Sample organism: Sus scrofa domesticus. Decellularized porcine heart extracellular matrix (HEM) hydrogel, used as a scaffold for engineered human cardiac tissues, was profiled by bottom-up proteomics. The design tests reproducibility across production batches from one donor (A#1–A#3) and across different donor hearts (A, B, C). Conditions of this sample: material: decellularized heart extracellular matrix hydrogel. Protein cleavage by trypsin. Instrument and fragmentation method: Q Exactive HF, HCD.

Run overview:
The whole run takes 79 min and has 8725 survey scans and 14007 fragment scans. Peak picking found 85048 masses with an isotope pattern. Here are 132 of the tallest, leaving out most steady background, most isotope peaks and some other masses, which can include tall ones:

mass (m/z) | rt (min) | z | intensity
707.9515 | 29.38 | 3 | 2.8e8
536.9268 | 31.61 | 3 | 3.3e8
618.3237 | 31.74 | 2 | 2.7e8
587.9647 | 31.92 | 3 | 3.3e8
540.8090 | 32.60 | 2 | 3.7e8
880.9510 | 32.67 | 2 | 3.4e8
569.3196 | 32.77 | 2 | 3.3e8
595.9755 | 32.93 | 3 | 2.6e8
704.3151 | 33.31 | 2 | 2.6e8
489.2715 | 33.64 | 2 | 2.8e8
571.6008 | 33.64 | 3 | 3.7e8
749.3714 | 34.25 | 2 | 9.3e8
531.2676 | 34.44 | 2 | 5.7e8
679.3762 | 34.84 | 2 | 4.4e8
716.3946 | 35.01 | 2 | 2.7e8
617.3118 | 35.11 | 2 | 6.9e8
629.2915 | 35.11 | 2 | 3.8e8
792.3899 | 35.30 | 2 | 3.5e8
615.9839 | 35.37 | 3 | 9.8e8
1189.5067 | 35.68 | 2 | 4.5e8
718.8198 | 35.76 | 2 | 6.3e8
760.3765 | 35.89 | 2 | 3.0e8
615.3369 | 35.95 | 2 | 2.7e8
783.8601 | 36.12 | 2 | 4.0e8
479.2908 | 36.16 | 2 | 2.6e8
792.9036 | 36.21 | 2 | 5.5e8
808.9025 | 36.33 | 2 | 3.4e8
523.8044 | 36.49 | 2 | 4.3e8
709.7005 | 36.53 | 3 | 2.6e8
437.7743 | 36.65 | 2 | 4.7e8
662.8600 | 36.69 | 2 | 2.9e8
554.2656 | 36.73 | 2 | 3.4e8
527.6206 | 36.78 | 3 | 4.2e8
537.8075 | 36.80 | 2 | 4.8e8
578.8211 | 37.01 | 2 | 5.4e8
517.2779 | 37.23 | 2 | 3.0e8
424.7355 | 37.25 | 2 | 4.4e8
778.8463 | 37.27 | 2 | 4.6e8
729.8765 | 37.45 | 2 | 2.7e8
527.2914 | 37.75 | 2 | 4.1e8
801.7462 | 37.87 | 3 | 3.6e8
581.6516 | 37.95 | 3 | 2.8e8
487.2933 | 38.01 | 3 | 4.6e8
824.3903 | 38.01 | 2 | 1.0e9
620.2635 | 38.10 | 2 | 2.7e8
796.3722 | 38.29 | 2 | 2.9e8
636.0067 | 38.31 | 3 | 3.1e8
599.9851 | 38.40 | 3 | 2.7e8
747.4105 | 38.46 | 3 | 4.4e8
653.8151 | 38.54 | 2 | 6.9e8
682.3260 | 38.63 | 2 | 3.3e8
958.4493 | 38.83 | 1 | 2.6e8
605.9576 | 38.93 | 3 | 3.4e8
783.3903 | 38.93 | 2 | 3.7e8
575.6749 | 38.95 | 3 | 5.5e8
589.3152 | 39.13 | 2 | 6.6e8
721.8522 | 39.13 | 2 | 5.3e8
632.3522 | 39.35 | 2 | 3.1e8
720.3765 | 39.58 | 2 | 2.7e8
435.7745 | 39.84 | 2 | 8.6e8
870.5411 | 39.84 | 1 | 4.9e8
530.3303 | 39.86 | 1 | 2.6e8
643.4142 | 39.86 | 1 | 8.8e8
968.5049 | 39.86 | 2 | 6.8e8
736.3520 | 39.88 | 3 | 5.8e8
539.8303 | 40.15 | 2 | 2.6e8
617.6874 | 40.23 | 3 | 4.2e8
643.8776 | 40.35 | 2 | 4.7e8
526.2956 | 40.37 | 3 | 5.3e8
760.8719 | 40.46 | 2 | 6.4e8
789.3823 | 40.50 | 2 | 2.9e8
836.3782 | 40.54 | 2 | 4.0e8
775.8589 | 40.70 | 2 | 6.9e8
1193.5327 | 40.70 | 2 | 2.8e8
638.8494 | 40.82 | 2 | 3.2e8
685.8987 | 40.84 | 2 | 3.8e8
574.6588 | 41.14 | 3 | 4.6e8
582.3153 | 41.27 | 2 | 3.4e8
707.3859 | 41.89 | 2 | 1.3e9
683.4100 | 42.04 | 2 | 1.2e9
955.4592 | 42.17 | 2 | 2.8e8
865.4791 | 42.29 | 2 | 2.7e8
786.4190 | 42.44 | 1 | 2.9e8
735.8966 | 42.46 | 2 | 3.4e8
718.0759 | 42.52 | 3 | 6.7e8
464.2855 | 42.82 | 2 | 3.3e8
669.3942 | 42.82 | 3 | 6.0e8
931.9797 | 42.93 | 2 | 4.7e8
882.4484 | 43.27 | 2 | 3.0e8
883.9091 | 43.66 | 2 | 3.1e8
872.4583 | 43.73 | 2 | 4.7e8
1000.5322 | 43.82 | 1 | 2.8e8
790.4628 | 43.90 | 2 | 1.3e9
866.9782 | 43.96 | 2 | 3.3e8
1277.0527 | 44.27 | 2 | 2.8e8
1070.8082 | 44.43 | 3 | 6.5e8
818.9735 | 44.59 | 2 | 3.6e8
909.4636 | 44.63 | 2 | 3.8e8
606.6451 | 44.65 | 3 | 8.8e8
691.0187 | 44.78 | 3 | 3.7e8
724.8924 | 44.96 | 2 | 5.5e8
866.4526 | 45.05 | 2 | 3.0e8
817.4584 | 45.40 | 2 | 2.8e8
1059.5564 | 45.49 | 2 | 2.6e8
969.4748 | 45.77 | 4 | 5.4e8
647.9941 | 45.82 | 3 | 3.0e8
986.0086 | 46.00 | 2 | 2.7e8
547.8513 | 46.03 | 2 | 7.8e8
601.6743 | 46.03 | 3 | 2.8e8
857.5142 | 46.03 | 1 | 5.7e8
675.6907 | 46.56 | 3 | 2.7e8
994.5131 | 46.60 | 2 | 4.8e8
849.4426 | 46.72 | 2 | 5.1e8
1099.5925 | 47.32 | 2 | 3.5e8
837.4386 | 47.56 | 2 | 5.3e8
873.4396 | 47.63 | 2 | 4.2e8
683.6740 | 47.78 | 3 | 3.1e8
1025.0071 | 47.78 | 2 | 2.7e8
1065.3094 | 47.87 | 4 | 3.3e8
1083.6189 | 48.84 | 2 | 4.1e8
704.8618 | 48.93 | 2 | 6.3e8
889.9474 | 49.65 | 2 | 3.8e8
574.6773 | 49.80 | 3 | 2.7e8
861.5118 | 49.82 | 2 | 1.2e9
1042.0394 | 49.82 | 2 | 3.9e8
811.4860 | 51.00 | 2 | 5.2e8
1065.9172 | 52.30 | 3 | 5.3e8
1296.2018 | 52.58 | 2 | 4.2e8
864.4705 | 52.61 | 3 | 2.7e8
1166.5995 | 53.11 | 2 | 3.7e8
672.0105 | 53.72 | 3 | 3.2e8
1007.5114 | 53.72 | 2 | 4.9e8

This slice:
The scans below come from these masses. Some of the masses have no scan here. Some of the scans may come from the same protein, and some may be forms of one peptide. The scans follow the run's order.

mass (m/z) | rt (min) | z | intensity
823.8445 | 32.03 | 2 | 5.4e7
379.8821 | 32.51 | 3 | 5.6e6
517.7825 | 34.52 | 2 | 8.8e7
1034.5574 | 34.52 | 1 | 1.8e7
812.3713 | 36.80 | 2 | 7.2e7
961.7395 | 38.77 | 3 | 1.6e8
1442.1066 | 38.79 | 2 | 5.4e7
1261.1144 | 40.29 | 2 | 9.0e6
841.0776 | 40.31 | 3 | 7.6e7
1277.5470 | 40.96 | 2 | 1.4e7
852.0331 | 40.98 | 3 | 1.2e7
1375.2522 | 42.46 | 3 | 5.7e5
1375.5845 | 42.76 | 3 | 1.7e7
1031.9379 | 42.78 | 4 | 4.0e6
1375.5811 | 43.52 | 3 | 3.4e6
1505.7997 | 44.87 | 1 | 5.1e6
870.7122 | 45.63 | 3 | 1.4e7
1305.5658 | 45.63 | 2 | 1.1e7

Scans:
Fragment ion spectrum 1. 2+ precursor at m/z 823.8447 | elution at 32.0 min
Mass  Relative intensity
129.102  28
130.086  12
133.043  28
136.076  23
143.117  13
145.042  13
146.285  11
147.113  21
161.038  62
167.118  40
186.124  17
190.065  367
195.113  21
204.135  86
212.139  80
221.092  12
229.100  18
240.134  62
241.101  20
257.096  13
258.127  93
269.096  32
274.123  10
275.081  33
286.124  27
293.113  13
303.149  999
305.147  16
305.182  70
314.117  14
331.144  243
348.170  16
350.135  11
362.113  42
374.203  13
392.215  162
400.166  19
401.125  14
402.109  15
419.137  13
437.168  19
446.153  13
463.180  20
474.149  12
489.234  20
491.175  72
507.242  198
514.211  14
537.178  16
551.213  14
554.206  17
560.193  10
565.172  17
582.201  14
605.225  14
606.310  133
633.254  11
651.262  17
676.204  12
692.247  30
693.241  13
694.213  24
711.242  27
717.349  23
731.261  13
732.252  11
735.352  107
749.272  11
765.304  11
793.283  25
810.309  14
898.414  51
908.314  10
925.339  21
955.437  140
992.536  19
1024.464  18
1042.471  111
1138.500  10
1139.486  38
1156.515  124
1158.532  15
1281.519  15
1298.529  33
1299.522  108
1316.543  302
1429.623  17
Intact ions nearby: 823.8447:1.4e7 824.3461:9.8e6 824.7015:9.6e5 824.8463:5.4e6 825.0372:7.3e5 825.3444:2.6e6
Ion assignments:
| m/z | ion |
|---|---|
| 147.113 | y1 +K |
| 204.135 | y2 +G |
| 305.182 | y3 +T |
| 392.215 | y4 +S |
| 507.242 | y5 +D |
| 606.310 | y6 +V |
| 735.352 | y7 +E |
| 898.414 | y8 +Y |
| 955.437 | y9 +G |
| 1042.471 | y10 +S |
| 1156.515 | y11 +N |
| 1316.543 | y12 +C(+57.02) |
| 1429.623 | y13 +I |
| 331.144 | b2 +(+57.02)-C(+57.02)I |
| 491.175 | b3 +C(+57.02) |
| 692.247 | b5 +NS |
| 749.272 | b6 +G |
| 129.102 | y1-H2O |
| 130.086 | y1-NH3 |
| 186.124 | y2-H2O |
| 374.203 | y4-H2O |
| 489.234 | y5-H2O |
| 717.349 | y7-H2O |
| 1024.464 | y10-H2O |
| 1138.500 | y11-H2O |
| 1139.486 | y11-NH3 |
| 1298.529 | y12-H2O |
| 1299.522 | y12-NH3 |
| 731.261 | b6-H2O |
| 190.065 | a1 |
| 303.149 | a2 |
| 463.180 | a3 |
| 221.092 | int GY |
| 274.123 | int IC(+57.02) |
| 275.081 | int C(+57.02)N |
| 293.113 | int YE |
| 350.135 | int GYE |
| 362.113 | int C(+57.02)NS |
| 419.137 | int C(+57.02)NSG |
| 437.168 | int SGYE |
| 133.043 | imm(C(cam)) |
| 136.076 | imm(Y) |
First choice: (+57.02)-C(+57.02)IC(+57.02)NSGYEVDSTGK [0.65]
From: Fibrillin-1 (FBN1, Q9TV36), if the peptide is right

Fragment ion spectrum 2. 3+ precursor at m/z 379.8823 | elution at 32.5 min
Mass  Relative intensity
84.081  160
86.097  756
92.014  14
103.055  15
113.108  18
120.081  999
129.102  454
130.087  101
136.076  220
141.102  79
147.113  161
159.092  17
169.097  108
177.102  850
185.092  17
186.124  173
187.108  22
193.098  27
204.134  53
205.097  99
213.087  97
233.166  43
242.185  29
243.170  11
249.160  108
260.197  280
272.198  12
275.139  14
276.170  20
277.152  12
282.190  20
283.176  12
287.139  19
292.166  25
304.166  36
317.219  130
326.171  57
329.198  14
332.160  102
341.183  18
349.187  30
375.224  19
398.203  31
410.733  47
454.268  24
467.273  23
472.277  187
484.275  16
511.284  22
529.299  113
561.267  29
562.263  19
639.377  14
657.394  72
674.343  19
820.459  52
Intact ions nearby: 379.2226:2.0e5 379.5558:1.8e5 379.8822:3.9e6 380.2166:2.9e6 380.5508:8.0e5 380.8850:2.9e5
Ion assignments:
| m/z | ion |
|---|---|
| 147.113 | y1 +K |
| 260.197 | y2 +L |
| 375.224 | y3 +D |
| 472.277 | y4 +P |
| 657.394 | y5 +K(+57.02) |
| 329.198 | y5 2+ |
| 820.459 | y6 +Y |
| 410.733 | y6 2+ |
| 467.273 | y7 2+ +I |
| 205.097 | b2 +GF |
| 129.102 | y1-H2O |
| 130.087 | y1-NH3 |
| 242.185 | y2-H2O |
| 243.170 | y2-NH3 |
| 454.268 | y4-H2O |
| 639.377 | y5-H2O |
| 177.102 | a2 |
| 185.092 | int PD-CO |
| 213.087 | int PD |
| 283.176 | int K(+57.02)P |
| 326.171 | int PDL |
| 349.187 | int YK(+57.02) |
| 398.203 | int K(+57.02)PD |
| 511.284 | int K(+57.02)PDL |
| 561.267 | int YK(+57.02)PD |
| 84.081 | imm(K-NH3) |
| 86.097 | imm(L/I) |
| 120.081 | imm(F) |
| 136.076 | imm(Y) |
First choice: GFIYK(+57.02)PDLK [0.75]
From: Fibrillin-1 (FBN1, Q9TV36), if the peptide is right

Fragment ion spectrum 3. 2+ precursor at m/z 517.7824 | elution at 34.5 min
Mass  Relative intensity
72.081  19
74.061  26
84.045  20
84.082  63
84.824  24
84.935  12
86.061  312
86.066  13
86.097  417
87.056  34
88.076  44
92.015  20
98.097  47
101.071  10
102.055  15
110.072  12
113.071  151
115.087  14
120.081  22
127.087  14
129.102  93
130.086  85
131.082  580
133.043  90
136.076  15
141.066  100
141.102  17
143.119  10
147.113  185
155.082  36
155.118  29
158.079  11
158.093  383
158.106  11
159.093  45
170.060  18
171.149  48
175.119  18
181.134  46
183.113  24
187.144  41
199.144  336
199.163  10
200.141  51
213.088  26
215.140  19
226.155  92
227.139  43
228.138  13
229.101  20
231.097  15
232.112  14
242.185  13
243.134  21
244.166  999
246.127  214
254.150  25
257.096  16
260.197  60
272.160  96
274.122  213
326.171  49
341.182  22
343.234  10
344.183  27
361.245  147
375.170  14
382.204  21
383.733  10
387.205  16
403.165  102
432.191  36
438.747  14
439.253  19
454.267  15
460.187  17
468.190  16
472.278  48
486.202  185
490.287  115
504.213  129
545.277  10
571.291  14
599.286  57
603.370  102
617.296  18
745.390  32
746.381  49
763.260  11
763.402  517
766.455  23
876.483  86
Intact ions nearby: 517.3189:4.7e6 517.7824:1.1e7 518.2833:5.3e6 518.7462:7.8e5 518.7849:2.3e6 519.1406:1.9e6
Ion assignments:
| m/z | ion |
|---|---|
| 147.113 | y1 +K |
| 260.197 | y2 +I |
| 361.245 | y3 +T |
| 490.287 | y4 +E |
| 603.370 | y5 +I |
| 763.402 | y6 +C(+57.02) |
| 382.204 | y6 2+ |
| 876.483 | y7 +I |
| 438.747 | y7 2+ |
| 272.160 | b2 +(+57.02)-TI |
| 432.191 | b3 +C(+57.02) |
| 545.277 | b4 +I |
| 129.102 | y1-H2O |
| 130.086 | y1-NH3 |
| 242.185 | y2-H2O |
| 343.234 | y3-H2O |
| 472.278 | y4-H2O |
| 745.390 | y6-H2O |
| 746.381 | y6-NH3 |
| 254.150 | b2-H2O |
| 131.082 | a1 |
| 244.166 | a2 |
| 187.144 | int TI-CO |
| 213.088 | int ET-H2O |
| 215.140 | int TI |
| 231.097 | int ET |
| 243.134 | int IE |
| 246.127 | int IC(+57.02)-CO |
| 274.122 | int IC(+57.02) |
| 326.171 | int IET-H2O |
| 344.183 | int IET |
| 387.205 | int IC(+57.02)I |
| 403.165 | int C(+57.02)IE |
| 504.213 | int C(+57.02)IET |
| 74.061 | imm(T) |
| 84.045 | imm(E-H2O) |
| 84.082 | imm(K-NH3) |
| 86.097 | imm(L/I) |
| 102.055 | imm(E) |
| 133.043 | imm(C(cam)) |
First choice: (+57.02)-TIC(+57.02)IETIK [0.85]
From: Fibrillin-1 (FBN1, Q9TV36)

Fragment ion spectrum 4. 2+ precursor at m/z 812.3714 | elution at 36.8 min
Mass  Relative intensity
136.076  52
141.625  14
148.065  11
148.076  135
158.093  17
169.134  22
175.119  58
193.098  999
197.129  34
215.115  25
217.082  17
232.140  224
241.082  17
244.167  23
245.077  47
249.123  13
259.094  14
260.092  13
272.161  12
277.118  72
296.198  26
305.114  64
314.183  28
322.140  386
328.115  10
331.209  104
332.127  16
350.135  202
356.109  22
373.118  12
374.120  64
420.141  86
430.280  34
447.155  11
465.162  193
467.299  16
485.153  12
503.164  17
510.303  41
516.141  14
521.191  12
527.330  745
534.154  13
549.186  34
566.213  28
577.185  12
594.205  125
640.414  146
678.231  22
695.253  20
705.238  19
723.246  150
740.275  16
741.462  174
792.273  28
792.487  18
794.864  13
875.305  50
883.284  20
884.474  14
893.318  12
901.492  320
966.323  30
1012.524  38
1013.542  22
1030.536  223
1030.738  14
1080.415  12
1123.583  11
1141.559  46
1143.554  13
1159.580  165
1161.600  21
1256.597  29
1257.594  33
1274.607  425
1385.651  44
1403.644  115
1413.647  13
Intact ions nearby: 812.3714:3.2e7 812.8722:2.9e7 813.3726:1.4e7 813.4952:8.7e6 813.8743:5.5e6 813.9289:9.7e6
Ion assignments:
| m/z | ion |
|---|---|
| 175.119 | y1 +R |
| 232.140 | y2 +G |
| 331.209 | y3 +V |
| 430.280 | y4 +V |
| 527.330 | y5 +P |
| 640.414 | y6 +L |
| 741.462 | y7 +T |
| 901.492 | y8 +C(+57.02) |
| 1030.536 | y9 +E |
| 1159.580 | y10 +E |
| 1274.607 | y11 +D |
| 1403.644 | y12 +E |
| 350.135 | b2 +(+57.02)-YE |
| 465.162 | b3 +D |
| 594.205 | b4 +E |
| 723.246 | b5 +E |
| 883.284 | b6 +C(+57.02) |
| 158.093 | y1-NH3 |
| 215.115 | y2-NH3 |
| 314.183 | y3-NH3 |
| 510.303 | y5-NH3 |
| 884.474 | y8-NH3 |
| 1012.524 | y9-H2O |
| 1141.559 | y10-H2O |
| 1256.597 | y11-H2O |
| 332.127 | b2-H2O |
| 447.155 | b3-H2O |
| 705.238 | b5-H2O |
| 966.323 | b7-H2O |
| 193.098 | a1 |
| 322.140 | a2 |
| 566.213 | a4 |
| 695.253 | a5 |
| 169.134 | int PV-CO |
| 197.129 | int PV |
| 217.082 | int ED-CO |
| 241.082 | int EE-H2O |
| 245.077 | int ED |
| 259.094 | int EE |
| 296.198 | int PVV |
| 356.109 | int EDE-H2O |
| 374.120 | int EDE |
| 503.164 | int EDEE |
| 534.154 | int DEEC(+57.02) |
| 136.076 | imm(Y) |
| 1257.594 | y11-H2O M+1 |
First choice: (+57.02)-YEDEEC(+57.02)TLPVVGR [0.80]
From: Fibrillin-1 (FBN1, Q9TV36), if the peptide is right

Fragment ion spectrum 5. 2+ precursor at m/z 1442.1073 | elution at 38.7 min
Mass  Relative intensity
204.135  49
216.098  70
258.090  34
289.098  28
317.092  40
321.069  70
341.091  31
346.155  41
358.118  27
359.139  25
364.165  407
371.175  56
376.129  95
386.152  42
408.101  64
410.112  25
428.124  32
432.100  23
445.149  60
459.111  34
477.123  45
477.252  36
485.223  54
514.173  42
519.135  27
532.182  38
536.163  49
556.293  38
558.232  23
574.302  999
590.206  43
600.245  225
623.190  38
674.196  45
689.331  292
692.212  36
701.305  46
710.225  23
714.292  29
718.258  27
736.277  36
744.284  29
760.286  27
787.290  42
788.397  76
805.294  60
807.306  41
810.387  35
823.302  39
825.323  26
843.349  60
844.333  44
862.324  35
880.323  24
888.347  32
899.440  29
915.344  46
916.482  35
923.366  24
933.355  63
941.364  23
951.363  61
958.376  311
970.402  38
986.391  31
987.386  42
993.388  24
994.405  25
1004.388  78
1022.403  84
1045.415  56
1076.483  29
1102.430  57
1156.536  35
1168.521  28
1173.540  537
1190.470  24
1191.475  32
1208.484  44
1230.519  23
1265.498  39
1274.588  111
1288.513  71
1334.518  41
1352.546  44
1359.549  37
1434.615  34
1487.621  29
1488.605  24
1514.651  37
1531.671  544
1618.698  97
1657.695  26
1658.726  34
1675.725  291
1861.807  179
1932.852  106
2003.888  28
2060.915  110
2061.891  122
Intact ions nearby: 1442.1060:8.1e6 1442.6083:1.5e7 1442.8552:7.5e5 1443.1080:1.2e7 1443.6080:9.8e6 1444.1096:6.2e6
Ion assignments:
| m/z | ion |
|---|---|
| 204.135 | y2 +GK |
| 364.165 | y3 +C(+57.02) |
| 477.252 | y4 +I |
| 574.302 | y5 +P |
| 689.331 | y6 +D |
| 788.397 | y7 +V |
| 1076.483 | y9 +C(+57.02)Q |
| 1173.540 | y10 +P |
| 1274.588 | y11 +T |
| 1434.615 | y12 +C(+57.02) |
| 1531.671 | y13 +P |
| 1618.698 | y14 +S |
| 1675.725 | y15 +G |
| 1861.807 | y16 +W |
| 1932.852 | y17 +A |
| 2003.888 | y18 +A |
| 2060.915 | y19 +G |
| 216.098 | b2 +SQ |
| 376.129 | b3 +C(+57.02) |
| 536.163 | b4 +C(+57.02) |
| 623.190 | b5 +S |
| 710.225 | b6 +S |
| 823.302 | b7 +L |
| 880.323 | b8 +G |
| 951.363 | b9 +A |
| 1022.403 | b10 +A |
| 1208.484 | b11 +W |
| 1265.498 | b12 +G |
| 1352.546 | b13 +S |
| 346.155 | y3-H2O |
| 899.440 | y8-NH3 |
| 1514.651 | y13-NH3 |
| 1657.695 | y15-H2O |
| 358.118 | b3-H2O |
| 519.135 | b4-NH3 |
| 692.212 | b6-H2O |
| 805.294 | b7-H2O |
| 862.324 | b8-H2O |
| 933.355 | b9-H2O |
| 1004.388 | b10-H2O |
| 1190.470 | b11-H2O |
| 1191.475 | b11-NH3 |
| 1334.518 | b13-H2O |
| 923.366 | a9 |
| 994.405 | a10 |
| 258.090 | int PC(+57.02) |
| 289.098 | int QC(+57.02) |
| 321.069 | int C(+57.02)C(+57.02) |
| 359.139 | int PC(+57.02)T |
| 371.175 | int PIC(+57.02) |
| 386.152 | int PC(+57.02)Q |
| 408.101 | int C(+57.02)C(+57.02)S |
| 600.245 | int PC(+57.02)QVD |
| 744.284 | int PC(+57.02)TPC(+57.02)Q |
First choice: SQC(+57.02)C(+57.02)SSLGAAWGSPC(+57.02)TPC(+57.02)QVDPIC(+57.02)GK [0.99]
From: Fibrillin-1 (FBN1, Q9TV36)

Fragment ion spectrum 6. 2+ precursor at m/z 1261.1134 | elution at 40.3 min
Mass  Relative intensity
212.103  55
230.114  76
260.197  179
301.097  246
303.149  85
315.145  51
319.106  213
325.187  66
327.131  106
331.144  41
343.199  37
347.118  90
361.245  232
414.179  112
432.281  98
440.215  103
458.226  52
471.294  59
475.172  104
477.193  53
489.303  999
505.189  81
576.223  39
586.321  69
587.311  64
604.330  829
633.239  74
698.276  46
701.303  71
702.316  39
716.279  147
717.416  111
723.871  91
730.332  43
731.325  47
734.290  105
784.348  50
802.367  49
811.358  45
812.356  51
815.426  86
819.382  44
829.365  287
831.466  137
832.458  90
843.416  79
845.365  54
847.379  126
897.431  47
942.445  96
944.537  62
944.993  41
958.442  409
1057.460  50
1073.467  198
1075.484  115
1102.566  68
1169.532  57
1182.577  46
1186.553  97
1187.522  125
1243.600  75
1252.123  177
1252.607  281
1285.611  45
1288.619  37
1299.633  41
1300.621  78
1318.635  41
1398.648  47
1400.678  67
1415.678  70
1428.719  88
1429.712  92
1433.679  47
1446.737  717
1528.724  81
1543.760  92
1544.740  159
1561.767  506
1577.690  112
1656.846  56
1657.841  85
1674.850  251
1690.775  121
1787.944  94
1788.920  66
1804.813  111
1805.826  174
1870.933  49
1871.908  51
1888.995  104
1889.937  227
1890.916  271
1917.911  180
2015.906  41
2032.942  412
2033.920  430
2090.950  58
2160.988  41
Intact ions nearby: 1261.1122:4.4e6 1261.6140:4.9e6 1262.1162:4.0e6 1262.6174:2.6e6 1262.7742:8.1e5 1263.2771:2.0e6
Ion assignments:
| m/z | ion |
|---|---|
| 260.197 | y2 +LK |
| 361.245 | y3 +T |
| 432.281 | y4 +A |
| 489.303 | y5 +G |
| 604.330 | y6 +N(+0.98) |
| 717.416 | y7 +I |
| 831.466 | y8 +N |
| 944.537 | y9 +I |
| 1446.737 | y13 |
| 723.871 | y13 2+ |
| 1561.767 | y14 +D |
| 1674.850 | y15 +I |
| 1787.944 | y16 +I |
| 1888.995 | y17 +T |
| 944.993 | y17 2+ |
| 319.106 | b3 +GTC(+57.02) |
| 505.189 | b4 +W |
| 633.239 | b5 +Q |
| 734.290 | b6 +T |
| 847.379 | b7 +I |
| 1075.484 | b9 +ID |
| 1288.619 | b11 +GR |
| 1577.690 | b13 +C(+57.02)E |
| 1690.775 | b14 +I |
| 1804.813 | b15 +N |
| 1917.911 | b16 +I |
| 2032.942 | b17 +N(+0.98) |
| 2160.988 | b19 +GA |
| 471.294 | y5-H2O |
| 586.321 | y6-H2O |
| 587.311 | y6-NH3 |
| 1428.719 | y13-H2O |
| 1429.712 | y13-NH3 |
| 1543.760 | y14-H2O |
| 1544.740 | y14-NH3 |
| 1656.846 | y15-H2O |
| 1657.841 | y15-NH3 |
| 301.097 | b3-H2O |
| 716.279 | b6-H2O |
| 829.365 | b7-H2O |
| 942.445 | b8-H2O |
| 1057.460 | b9-H2O |
| 2015.906 | b17-NH3 |
| 477.193 | a4 |
| 819.382 | a7 |
| 1252.123 | precursor-H2O 2+ |
| 1252.607 | precursor-NH3 2+ |
| 212.103 | int QT-H2O |
| 230.114 | int QT |
| 315.145 | int WQ |
| 325.187 | int QTI-H2O |
| 343.199 | int QTI |
| 347.118 | int C(+57.02)W |
| 576.223 | int TC(+57.02)WQ |
| 1805.826 | b15 M+1 |
First choice: GTC(+57.02)WQTIIDGRC(+57.02)EININ(+0.98)GATLK [0.99]
From: Fibrillin-1 (FBN1, Q9TV36)

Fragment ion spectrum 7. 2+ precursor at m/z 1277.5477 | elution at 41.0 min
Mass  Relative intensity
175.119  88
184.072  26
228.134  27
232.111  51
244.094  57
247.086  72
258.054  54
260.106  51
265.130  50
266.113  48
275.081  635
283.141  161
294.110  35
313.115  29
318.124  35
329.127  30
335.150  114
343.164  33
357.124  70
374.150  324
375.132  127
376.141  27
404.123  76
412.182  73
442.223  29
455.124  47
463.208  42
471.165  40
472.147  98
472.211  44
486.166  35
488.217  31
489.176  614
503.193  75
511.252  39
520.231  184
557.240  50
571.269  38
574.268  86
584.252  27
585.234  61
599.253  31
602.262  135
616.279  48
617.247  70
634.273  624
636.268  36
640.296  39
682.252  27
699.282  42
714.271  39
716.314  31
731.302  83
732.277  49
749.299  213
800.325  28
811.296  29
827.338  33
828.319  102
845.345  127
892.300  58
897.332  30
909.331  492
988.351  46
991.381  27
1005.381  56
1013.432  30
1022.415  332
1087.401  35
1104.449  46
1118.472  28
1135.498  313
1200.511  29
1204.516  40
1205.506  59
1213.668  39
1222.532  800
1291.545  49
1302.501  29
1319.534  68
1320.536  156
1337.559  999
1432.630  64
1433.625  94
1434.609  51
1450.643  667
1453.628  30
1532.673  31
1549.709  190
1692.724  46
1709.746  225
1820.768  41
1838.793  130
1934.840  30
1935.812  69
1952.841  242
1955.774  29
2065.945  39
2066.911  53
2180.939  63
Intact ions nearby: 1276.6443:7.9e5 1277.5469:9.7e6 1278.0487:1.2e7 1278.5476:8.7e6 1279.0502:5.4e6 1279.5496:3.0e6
Ion assignments:
| m/z | ion |
|---|---|
| 175.119 | y1 +R |
| 335.150 | y2 +C(+57.02) |
| 463.208 | y3 +Q |
| 520.231 | y4 +G |
| 634.273 | y5 +N |
| 749.299 | y6 +D |
| 909.331 | y7 +C(+57.02) |
| 1022.415 | y8 +L |
| 1135.498 | y9 +L |
| 1222.532 | y10 +S |
| 1337.559 | y11 +N(+0.98) |
| 1450.643 | y12 +L |
| 1549.709 | y13 +V |
| 1709.746 | y14 +C(+57.02) |
| 1838.793 | y15 +E |
| 1952.841 | y16 +N |
| 2180.939 | y18 +DI |
| 275.081 | b2 +NC(+57.02) |
| 374.150 | b3 +V |
| 489.176 | b4 +D |
| 602.262 | b5 +I |
| 845.345 | b7 +NE |
| 1005.381 | b8 +C(+57.02) |
| 1104.449 | b9 +V |
| 1532.673 | b13 |
| 318.124 | y2-NH3 |
| 617.247 | y5-NH3 |
| 732.277 | y6-NH3 |
| 892.300 | y7-NH3 |
| 1118.472 | y9-NH3 |
| 1204.516 | y10-H2O |
| 1205.506 | y10-NH3 |
| 1320.536 | y11-NH3 |
| 1432.630 | y12-H2O |
| 1433.625 | y12-NH3 |
| 1692.724 | y14-NH3 |
| 1820.768 | y15-H2O |
| 1935.812 | y16-NH3 |
| 258.054 | b2-NH3 |
| 357.124 | b3-NH3 |
| 471.165 | b4-H2O |
| 472.147 | b4-NH3 |
| 584.252 | b5-H2O |
| 585.234 | b5-NH3 |
| 699.282 | b6-NH3 |
| 827.338 | b7-H2O |
| 828.319 | b7-NH3 |
| 988.351 | b8-NH3 |
| 1200.511 | b10-NH3 |
| 247.086 | a2 |
| 574.268 | a5 |
| 228.134 | int IN |
| 232.111 | int C(+57.02)V-CO |
| 244.094 | int NE |
| 260.106 | int C(+57.02)V |
| 343.164 | int DIN |
| 375.132 | int C(+57.02)VD |
| 404.123 | int NEC(+57.02) |
| 488.217 | int C(+57.02)VDI |
| 503.193 | int NEC(+57.02)V |
First choice: NC(+57.02)VDINEC(+57.02)VLN(+0.98)SLLC(+57.02)DNGQC(+57.02)R [0.99]
From: Fibrillin-1 (FBN1, Q9TV36)

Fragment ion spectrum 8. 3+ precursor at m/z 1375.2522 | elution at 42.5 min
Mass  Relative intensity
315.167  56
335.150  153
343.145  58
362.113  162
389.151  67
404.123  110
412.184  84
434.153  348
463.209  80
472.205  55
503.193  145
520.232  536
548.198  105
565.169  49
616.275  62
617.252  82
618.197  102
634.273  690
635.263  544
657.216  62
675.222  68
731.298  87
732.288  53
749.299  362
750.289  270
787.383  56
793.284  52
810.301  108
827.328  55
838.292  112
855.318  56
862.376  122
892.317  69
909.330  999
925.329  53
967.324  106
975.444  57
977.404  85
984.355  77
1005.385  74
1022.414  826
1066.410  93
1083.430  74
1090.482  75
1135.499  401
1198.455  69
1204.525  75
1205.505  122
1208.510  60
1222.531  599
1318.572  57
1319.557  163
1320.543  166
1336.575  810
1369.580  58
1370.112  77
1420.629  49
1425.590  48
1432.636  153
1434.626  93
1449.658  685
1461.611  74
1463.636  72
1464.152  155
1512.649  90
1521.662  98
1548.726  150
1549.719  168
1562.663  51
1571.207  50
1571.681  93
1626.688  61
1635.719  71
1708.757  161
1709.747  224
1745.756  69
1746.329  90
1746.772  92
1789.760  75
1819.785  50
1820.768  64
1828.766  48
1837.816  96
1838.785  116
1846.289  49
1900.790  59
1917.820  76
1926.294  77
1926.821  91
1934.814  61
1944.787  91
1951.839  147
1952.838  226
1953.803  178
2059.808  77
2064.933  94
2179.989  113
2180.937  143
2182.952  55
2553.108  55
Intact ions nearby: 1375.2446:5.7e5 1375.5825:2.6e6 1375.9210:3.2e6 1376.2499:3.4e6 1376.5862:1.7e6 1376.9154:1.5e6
Compared with scan 7, this peptide measures about 1569.65 Da heavier. Recurring here: that scan's y3, y4, y5, y6, y7, y8, y9 and y10.
Ion assignments:
| m/z | ion |
|---|---|
| 335.150 | y2 +C(+57.02)R |
| 463.209 | y3 +Q |
| 520.232 | y4 +G |
| 634.273 | y5 +N |
| 749.299 | y6 +D |
| 909.330 | y7 +C(+57.02) |
| 1022.414 | y8 +L |
| 1135.499 | y9 +L |
| 1222.531 | y10 +S |
| 1336.575 | y11 +N |
| 1449.658 | y12 +L |
| 1548.726 | y13 +V |
| 1708.757 | y14 +C(+57.02) |
| 1837.816 | y15 +E |
| 1951.839 | y16 +N |
| 2064.933 | y17 +I |
| 1090.482 | y18 2+ +D |
| 2553.108 | y21 +NC(+57.02)V |
| 1463.636 | y25 2+ |
| 434.153 | b3 +C(+57.02)IC(+57.02) |
| 548.198 | b4 +N |
| 855.318 | b7 +SGY |
| 984.355 | b8 +E |
| 1083.430 | b9 +V |
| 1198.455 | b10 +D |
| 1944.787 | b17 |
| 2059.808 | b18 +D |
| 1208.510 | b21 2+ +INE |
| 1745.756 | b30 2+ |
| 617.252 | y5-NH3 |
| 731.298 | y6-H2O |
| 1005.385 | y8-NH3 |
| 503.193 | y8-NH3 2+ |
| 1204.525 | y10-H2O |
| 1205.505 | y10-NH3 |
| 1318.572 | y11-H2O |
| 1319.557 | y11-NH3 |
| 1432.636 | y12-NH3 |
| 1819.785 | y15-H2O |
| 1820.768 | y15-NH3 |
| 1934.814 | y16-NH3 |
| 1512.649 | y26-NH3 2+ |
| 618.197 | b5-NH3 |
| 675.222 | b6-NH3 |
| 838.292 | b7-NH3 |
| 967.324 | b8-NH3 |
| 1369.580 | precursor-NH3 3+ |
| 315.167 | int LNS |
| 362.113 | int C(+57.02)NS |
| 389.151 | int EC(+57.02)V |
| 404.123 | int NEC(+57.02) |
| 472.205 | int DINE |
| 1549.719 | y13 M+1 |
| 1709.747 | y14 M+1 |
| 1952.838 | y16 M+1 |
First choice: C(+57.02)IC(+57.02)NSGYEVDSTGKNC(+57.02)VDINEC(+57.02)VLNSLLC(+57.02)DNGQC(+57.02)R [0.99]
From: Fibrillin-1 (FBN1, Q9TV36)

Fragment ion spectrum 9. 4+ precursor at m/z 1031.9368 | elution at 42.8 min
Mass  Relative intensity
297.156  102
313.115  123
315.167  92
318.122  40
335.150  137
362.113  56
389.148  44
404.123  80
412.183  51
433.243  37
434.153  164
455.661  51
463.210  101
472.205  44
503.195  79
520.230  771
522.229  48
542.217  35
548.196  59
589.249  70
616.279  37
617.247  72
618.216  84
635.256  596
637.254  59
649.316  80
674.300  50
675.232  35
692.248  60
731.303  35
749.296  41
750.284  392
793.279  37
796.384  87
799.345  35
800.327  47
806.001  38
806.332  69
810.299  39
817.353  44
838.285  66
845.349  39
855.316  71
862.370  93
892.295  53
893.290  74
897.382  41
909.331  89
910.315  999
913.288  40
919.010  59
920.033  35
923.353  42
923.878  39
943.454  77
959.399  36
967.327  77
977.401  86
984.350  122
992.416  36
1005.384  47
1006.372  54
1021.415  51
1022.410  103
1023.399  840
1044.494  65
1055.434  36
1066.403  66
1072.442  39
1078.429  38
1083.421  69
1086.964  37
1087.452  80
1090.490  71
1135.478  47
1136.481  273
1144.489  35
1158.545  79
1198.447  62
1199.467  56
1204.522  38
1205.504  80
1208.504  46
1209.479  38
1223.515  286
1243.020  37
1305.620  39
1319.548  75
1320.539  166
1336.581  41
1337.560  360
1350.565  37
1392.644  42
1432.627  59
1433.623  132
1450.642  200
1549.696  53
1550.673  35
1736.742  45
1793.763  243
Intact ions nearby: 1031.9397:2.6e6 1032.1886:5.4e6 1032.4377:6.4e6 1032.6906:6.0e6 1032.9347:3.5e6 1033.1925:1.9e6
Compared with scan 8, the neutral mass is about 0.98 Da heavier. The peaks in common include scan 8's b7, b8, b9, b10, b21 2+, y2, y3 and y4. Moved by the same mass: scan 8's y5 to 635.256, y6 to 750.284, y7 to 910.315, y8 to 1023.399, y9 to 1136.481.
Ion assignments:
| m/z | ion |
|---|---|
| 335.150 | y2 +C(+57.02)R |
| 463.210 | y3 +Q |
| 520.230 | y4 +G |
| 635.256 | y5 +N(+0.98) |
| 750.284 | y6 +D |
| 910.315 | y7 +C(+57.02) |
| 455.661 | y7 2+ |
| 1023.399 | y8 +L |
| 1136.481 | y9 +L |
| 1223.515 | y10 +S |
| 1337.560 | y11 +N |
| 1450.642 | y12 +L |
| 434.153 | b3 +C(+57.02)IC(+57.02) |
| 548.196 | b4 +N |
| 692.248 | b6 +SG |
| 855.316 | b7 +Y |
| 984.350 | b8 +E |
| 1083.421 | b9 +V |
| 1198.447 | b10 +D |
| 1208.504 | b21 2+ |
| 318.122 | y2-NH3 |
| 892.295 | y7-H2O |
| 893.290 | y7-NH3 |
| 1005.384 | y8-H2O |
| 1006.372 | y8-NH3 |
| 1205.504 | y10-H2O |
| 1319.548 | y11-H2O |
| 1320.539 | y11-NH3 |
| 1432.627 | y12-H2O |
| 1433.623 | y12-NH3 |
| 838.285 | b7-NH3 |
| 967.327 | b8-NH3 |
| 1066.403 | b9-NH3 |
| 1021.415 | b18-H2O 2+ |
| 1736.742 | b30-H2O 2+ |
| 1055.434 | a9 |
| 297.156 | int LNS-H2O |
| 315.167 | int LNS |
| 362.113 | int C(+57.02)NS |
| 389.148 | int EC(+57.02)V |
| 404.123 | int NEC(+57.02) |
| 472.205 | int DINE |
| 503.195 | int NEC(+57.02)V |
First choice: C(+57.02)IC(+57.02)NSGYEVDSTGKNC(+57.02)VDINEC(+57.02)VLNSLLC(+57.02)DN(+0.98)GQC(+57.02)R [0.99]
From: Fibrillin-1 (FBN1, Q9TV36)

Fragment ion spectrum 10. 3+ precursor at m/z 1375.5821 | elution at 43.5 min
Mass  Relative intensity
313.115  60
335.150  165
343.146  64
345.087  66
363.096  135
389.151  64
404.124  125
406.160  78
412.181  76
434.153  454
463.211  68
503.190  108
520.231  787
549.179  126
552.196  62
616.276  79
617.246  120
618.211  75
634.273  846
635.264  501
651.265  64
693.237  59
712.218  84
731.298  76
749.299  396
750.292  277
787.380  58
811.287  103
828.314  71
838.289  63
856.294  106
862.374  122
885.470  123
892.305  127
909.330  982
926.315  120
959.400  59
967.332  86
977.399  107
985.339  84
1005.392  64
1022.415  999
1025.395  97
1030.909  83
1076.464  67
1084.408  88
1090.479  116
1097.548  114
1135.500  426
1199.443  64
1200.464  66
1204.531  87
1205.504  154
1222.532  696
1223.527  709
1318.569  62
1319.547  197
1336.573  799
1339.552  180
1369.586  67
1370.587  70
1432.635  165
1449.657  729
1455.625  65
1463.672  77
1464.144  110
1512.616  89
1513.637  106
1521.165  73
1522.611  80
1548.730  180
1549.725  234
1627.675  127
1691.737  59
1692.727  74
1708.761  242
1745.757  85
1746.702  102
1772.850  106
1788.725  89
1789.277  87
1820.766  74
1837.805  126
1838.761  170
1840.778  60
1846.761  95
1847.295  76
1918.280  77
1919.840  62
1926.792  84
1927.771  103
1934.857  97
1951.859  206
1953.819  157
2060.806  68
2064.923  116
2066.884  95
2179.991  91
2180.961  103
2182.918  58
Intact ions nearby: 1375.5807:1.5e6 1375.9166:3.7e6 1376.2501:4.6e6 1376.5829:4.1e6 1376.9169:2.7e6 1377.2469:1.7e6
Same neutral mass as scan 9, at another charge. A modification may sit on another residue here, which would move the fragments between the two sites. Shared peaks include scan 9's b3, y2, y3 and y4.
Ion assignments:
| m/z | ion |
|---|---|
| 335.150 | y2 +C(+57.02)R |
| 463.211 | y3 +Q |
| 520.231 | y4 +G |
| 634.273 | y5 +N |
| 749.299 | y6 +D |
| 909.330 | y7 +C(+57.02) |
| 1022.415 | y8 +L |
| 1135.500 | y9 +L |
| 1222.532 | y10 +S |
| 1336.573 | y11 +N |
| 1449.657 | y12 +L |
| 1548.730 | y13 +V |
| 1708.761 | y14 +C(+57.02) |
| 1837.805 | y15 +E |
| 1951.859 | y16 +N |
| 2064.923 | y17 +I |
| 1090.479 | y18 2+ +D |
| 1521.165 | y26 2+ |
| 434.153 | b3 +C(+57.02)IC(+57.02) |
| 549.179 | b4 +N(+0.98) |
| 693.237 | b6 +SG |
| 856.294 | b7 +Y |
| 985.339 | b8 +E |
| 1084.408 | b9 +V |
| 1199.443 | b10 +D |
| 2060.806 | b18 |
| 1030.909 | b18 2+ |
| 617.246 | y5-NH3 |
| 731.298 | y6-H2O |
| 892.305 | y7-NH3 |
| 1005.392 | y8-NH3 |
| 1204.531 | y10-H2O |
| 1205.504 | y10-NH3 |
| 1318.569 | y11-H2O |
| 1319.547 | y11-NH3 |
| 1432.635 | y12-NH3 |
| 1691.737 | y14-NH3 |
| 1820.766 | y15-NH3 |
| 838.289 | b7-H2O |
| 967.332 | b8-H2O |
| 1927.771 | b17-H2O |
| 1200.464 | b21-NH3 2+ |
| 406.160 | a3 |
| 345.087 | int C(+57.02)N(+0.98)S-H2O |
| 363.096 | int C(+57.02)N(+0.98)S |
| 389.151 | int IC(+57.02)N(+0.98) |
| 404.124 | int NEC(+57.02) |
| 503.190 | int NEC(+57.02)V |
| 1223.527 | y10 M+1 |
| 1549.725 | y13 M+1 |
| 1692.727 | y14-NH3 M+1 |
First choice: C(+57.02)IC(+57.02)N(+0.98)SGYEVDSTGKNC(+57.02)VDINEC(+57.02)VLNSLLC(+57.02)DNGQC(+57.02)R [0.95]
From: Fibrillin-1 (FBN1, Q9TV36)

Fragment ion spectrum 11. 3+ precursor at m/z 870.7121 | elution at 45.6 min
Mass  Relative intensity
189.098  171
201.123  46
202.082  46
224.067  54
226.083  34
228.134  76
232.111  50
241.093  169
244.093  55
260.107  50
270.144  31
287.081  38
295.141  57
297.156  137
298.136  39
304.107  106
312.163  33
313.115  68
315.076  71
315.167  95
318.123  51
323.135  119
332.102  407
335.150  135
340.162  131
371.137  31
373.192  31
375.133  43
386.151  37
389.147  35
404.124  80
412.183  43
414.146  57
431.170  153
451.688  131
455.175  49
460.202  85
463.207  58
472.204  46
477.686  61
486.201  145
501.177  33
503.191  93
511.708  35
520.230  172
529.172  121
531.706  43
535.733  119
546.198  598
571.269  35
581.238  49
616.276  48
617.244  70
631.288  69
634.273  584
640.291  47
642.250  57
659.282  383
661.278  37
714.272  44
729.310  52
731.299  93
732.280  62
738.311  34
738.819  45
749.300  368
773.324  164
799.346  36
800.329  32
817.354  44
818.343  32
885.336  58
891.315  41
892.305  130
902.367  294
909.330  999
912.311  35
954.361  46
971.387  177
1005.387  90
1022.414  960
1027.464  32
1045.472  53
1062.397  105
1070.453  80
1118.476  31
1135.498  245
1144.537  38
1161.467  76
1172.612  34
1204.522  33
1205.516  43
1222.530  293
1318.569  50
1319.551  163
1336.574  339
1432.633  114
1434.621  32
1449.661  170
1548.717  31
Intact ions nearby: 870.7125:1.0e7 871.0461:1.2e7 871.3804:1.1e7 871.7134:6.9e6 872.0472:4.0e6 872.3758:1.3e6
Compared with scan 7, the neutral mass is about 56.03 Da heavier. Shared peaks include scan 7's y3, y4, y5, y6, y7, y8, y9 and y10.
Ion assignments:
| m/z | ion |
|---|---|
| 335.150 | y2 +C(+57.02)R |
| 463.207 | y3 +Q |
| 520.230 | y4 +G |
| 634.273 | y5 +N |
| 749.300 | y6 +D |
| 909.330 | y7 +C(+57.02) |
| 1022.414 | y8 +L |
| 511.708 | y8 2+ |
| 1135.498 | y9 +L |
| 1222.530 | y10 +S |
| 1336.574 | y11 +N |
| 1449.661 | y12 +L |
| 1548.717 | y13 +V |
| 332.102 | b2 +(+57.02)-NC(+57.02) |
| 431.170 | b3 +V |
| 546.198 | b4 +D |
| 659.282 | b5 +I |
| 773.324 | b6 +N |
| 902.367 | b7 +E |
| 1062.397 | b8 +C(+57.02) |
| 1161.467 | b9 +V |
| 318.123 | y2-NH3 |
| 617.244 | y5-NH3 |
| 891.315 | y7-H2O |
| 892.305 | y7-NH3 |
| 1005.387 | y8-NH3 |
| 1118.476 | y9-NH3 |
| 1204.522 | y10-H2O |
| 1318.569 | y11-H2O |
| 1319.551 | y11-NH3 |
| 1432.633 | y12-NH3 |
| 315.076 | b2-NH3 |
| 414.146 | b3-NH3 |
| 529.172 | b4-NH3 |
| 642.250 | b5-NH3 |
| 885.336 | b7-NH3 |
| 304.107 | a2 |
| 631.288 | a5 |
| 201.123 | int SL |
| 202.082 | int NS |
| 226.083 | int NE-H2O |
| 228.134 | int IN |
| 232.111 | int C(+57.02)V-CO |
| 244.093 | int NE |
| 260.107 | int C(+57.02)V |
| 297.156 | int LNS-H2O |
| 315.167 | int LNS |
| 371.137 | int EC(+57.02)V-H2O |
| 373.192 | int C(+57.02)VL |
| 375.133 | int C(+57.02)VD |
| 389.147 | int EC(+57.02)V |
| 404.124 | int NEC(+57.02) |
| 472.204 | int DINE |
| 503.191 | int NEC(+57.02)V |
| 1205.516 | y10-H2O M+1 |
First choice: (+57.02)-NC(+57.02)VDINEC(+57.02)VLNSLLC(+57.02)DNGQC(+57.02)R [0.85]
From: Fibrillin-1 (FBN1, Q9TV36)

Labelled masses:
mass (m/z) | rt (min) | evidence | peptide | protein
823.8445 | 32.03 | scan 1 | (+57.02)-C(+57.02)IC(+57.02)NSGYEVDSTGK (uncertain) | FBN1, if the peptide is right
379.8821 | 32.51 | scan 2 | GFIYK(+57.02)PDLK (uncertain) | FBN1, if the peptide is right
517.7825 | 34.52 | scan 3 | (+57.02)-TIC(+57.02)IETIK | FBN1
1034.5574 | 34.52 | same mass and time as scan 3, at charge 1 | (+57.02)-TIC(+57.02)IETIK | FBN1
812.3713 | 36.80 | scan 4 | (+57.02)-YEDEEC(+57.02)TLPVVGR (uncertain) | FBN1, if the peptide is right
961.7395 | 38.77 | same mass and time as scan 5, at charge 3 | SQC(+57.02)C(+57.02)SSLGAAWGSPC(+57.02)TPC(+57.02)QVDPIC(+57.02)GK | FBN1
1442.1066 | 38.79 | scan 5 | SQC(+57.02)C(+57.02)SSLGAAWGSPC(+57.02)TPC(+57.02)QVDPIC(+57.02)GK | FBN1
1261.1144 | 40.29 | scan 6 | GTC(+57.02)WQTIIDGRC(+57.02)EININ(+0.98)GATLK | FBN1
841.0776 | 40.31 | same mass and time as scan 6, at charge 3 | GTC(+57.02)WQTIIDGRC(+57.02)EININ(+0.98)GATLK | FBN1
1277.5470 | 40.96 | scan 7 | NC(+57.02)VDINEC(+57.02)VLN(+0.98)SLLC(+57.02)DNGQC(+57.02)R | FBN1
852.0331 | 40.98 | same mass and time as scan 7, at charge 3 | NC(+57.02)VDINEC(+57.02)VLN(+0.98)SLLC(+57.02)DNGQC(+57.02)R | FBN1
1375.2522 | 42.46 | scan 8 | C(+57.02)IC(+57.02)NSGYEVDSTGKNC(+57.02)VDINEC(+57.02)VLNSLLC(+57.02)DNGQC(+57.02)R | FBN1
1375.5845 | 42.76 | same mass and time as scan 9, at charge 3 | C(+57.02)IC(+57.02)NSGYEVDSTGKNC(+57.02)VDINEC(+57.02)VLNSLLC(+57.02)DN(+0.98)GQC(+57.02)R | FBN1
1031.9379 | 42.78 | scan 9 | C(+57.02)IC(+57.02)NSGYEVDSTGKNC(+57.02)VDINEC(+57.02)VLNSLLC(+57.02)DN(+0.98)GQC(+57.02)R | FBN1
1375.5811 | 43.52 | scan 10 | C(+57.02)IC(+57.02)N(+0.98)SGYEVDSTGKNC(+57.02)VDINEC(+57.02)VLNSLLC(+57.02)DNGQC(+57.02)R | FBN1
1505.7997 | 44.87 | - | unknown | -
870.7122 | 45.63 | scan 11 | (+57.02)-NC(+57.02)VDINEC(+57.02)VLNSLLC(+57.02)DNGQC(+57.02)R | FBN1
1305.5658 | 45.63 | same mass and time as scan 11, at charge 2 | (+57.02)-NC(+57.02)VDINEC(+57.02)VLNSLLC(+57.02)DNGQC(+57.02)R | FBN1

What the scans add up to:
- Scans 3, 5, 6, 7, 8, 9, 10 and 11: 5 peptides of Fibrillin-1 (FBN1, Q9TV36). These scans cover residues 748-782 and 843-898 of its 2871 residues. Scans 1, 2 and 4 may belong here too.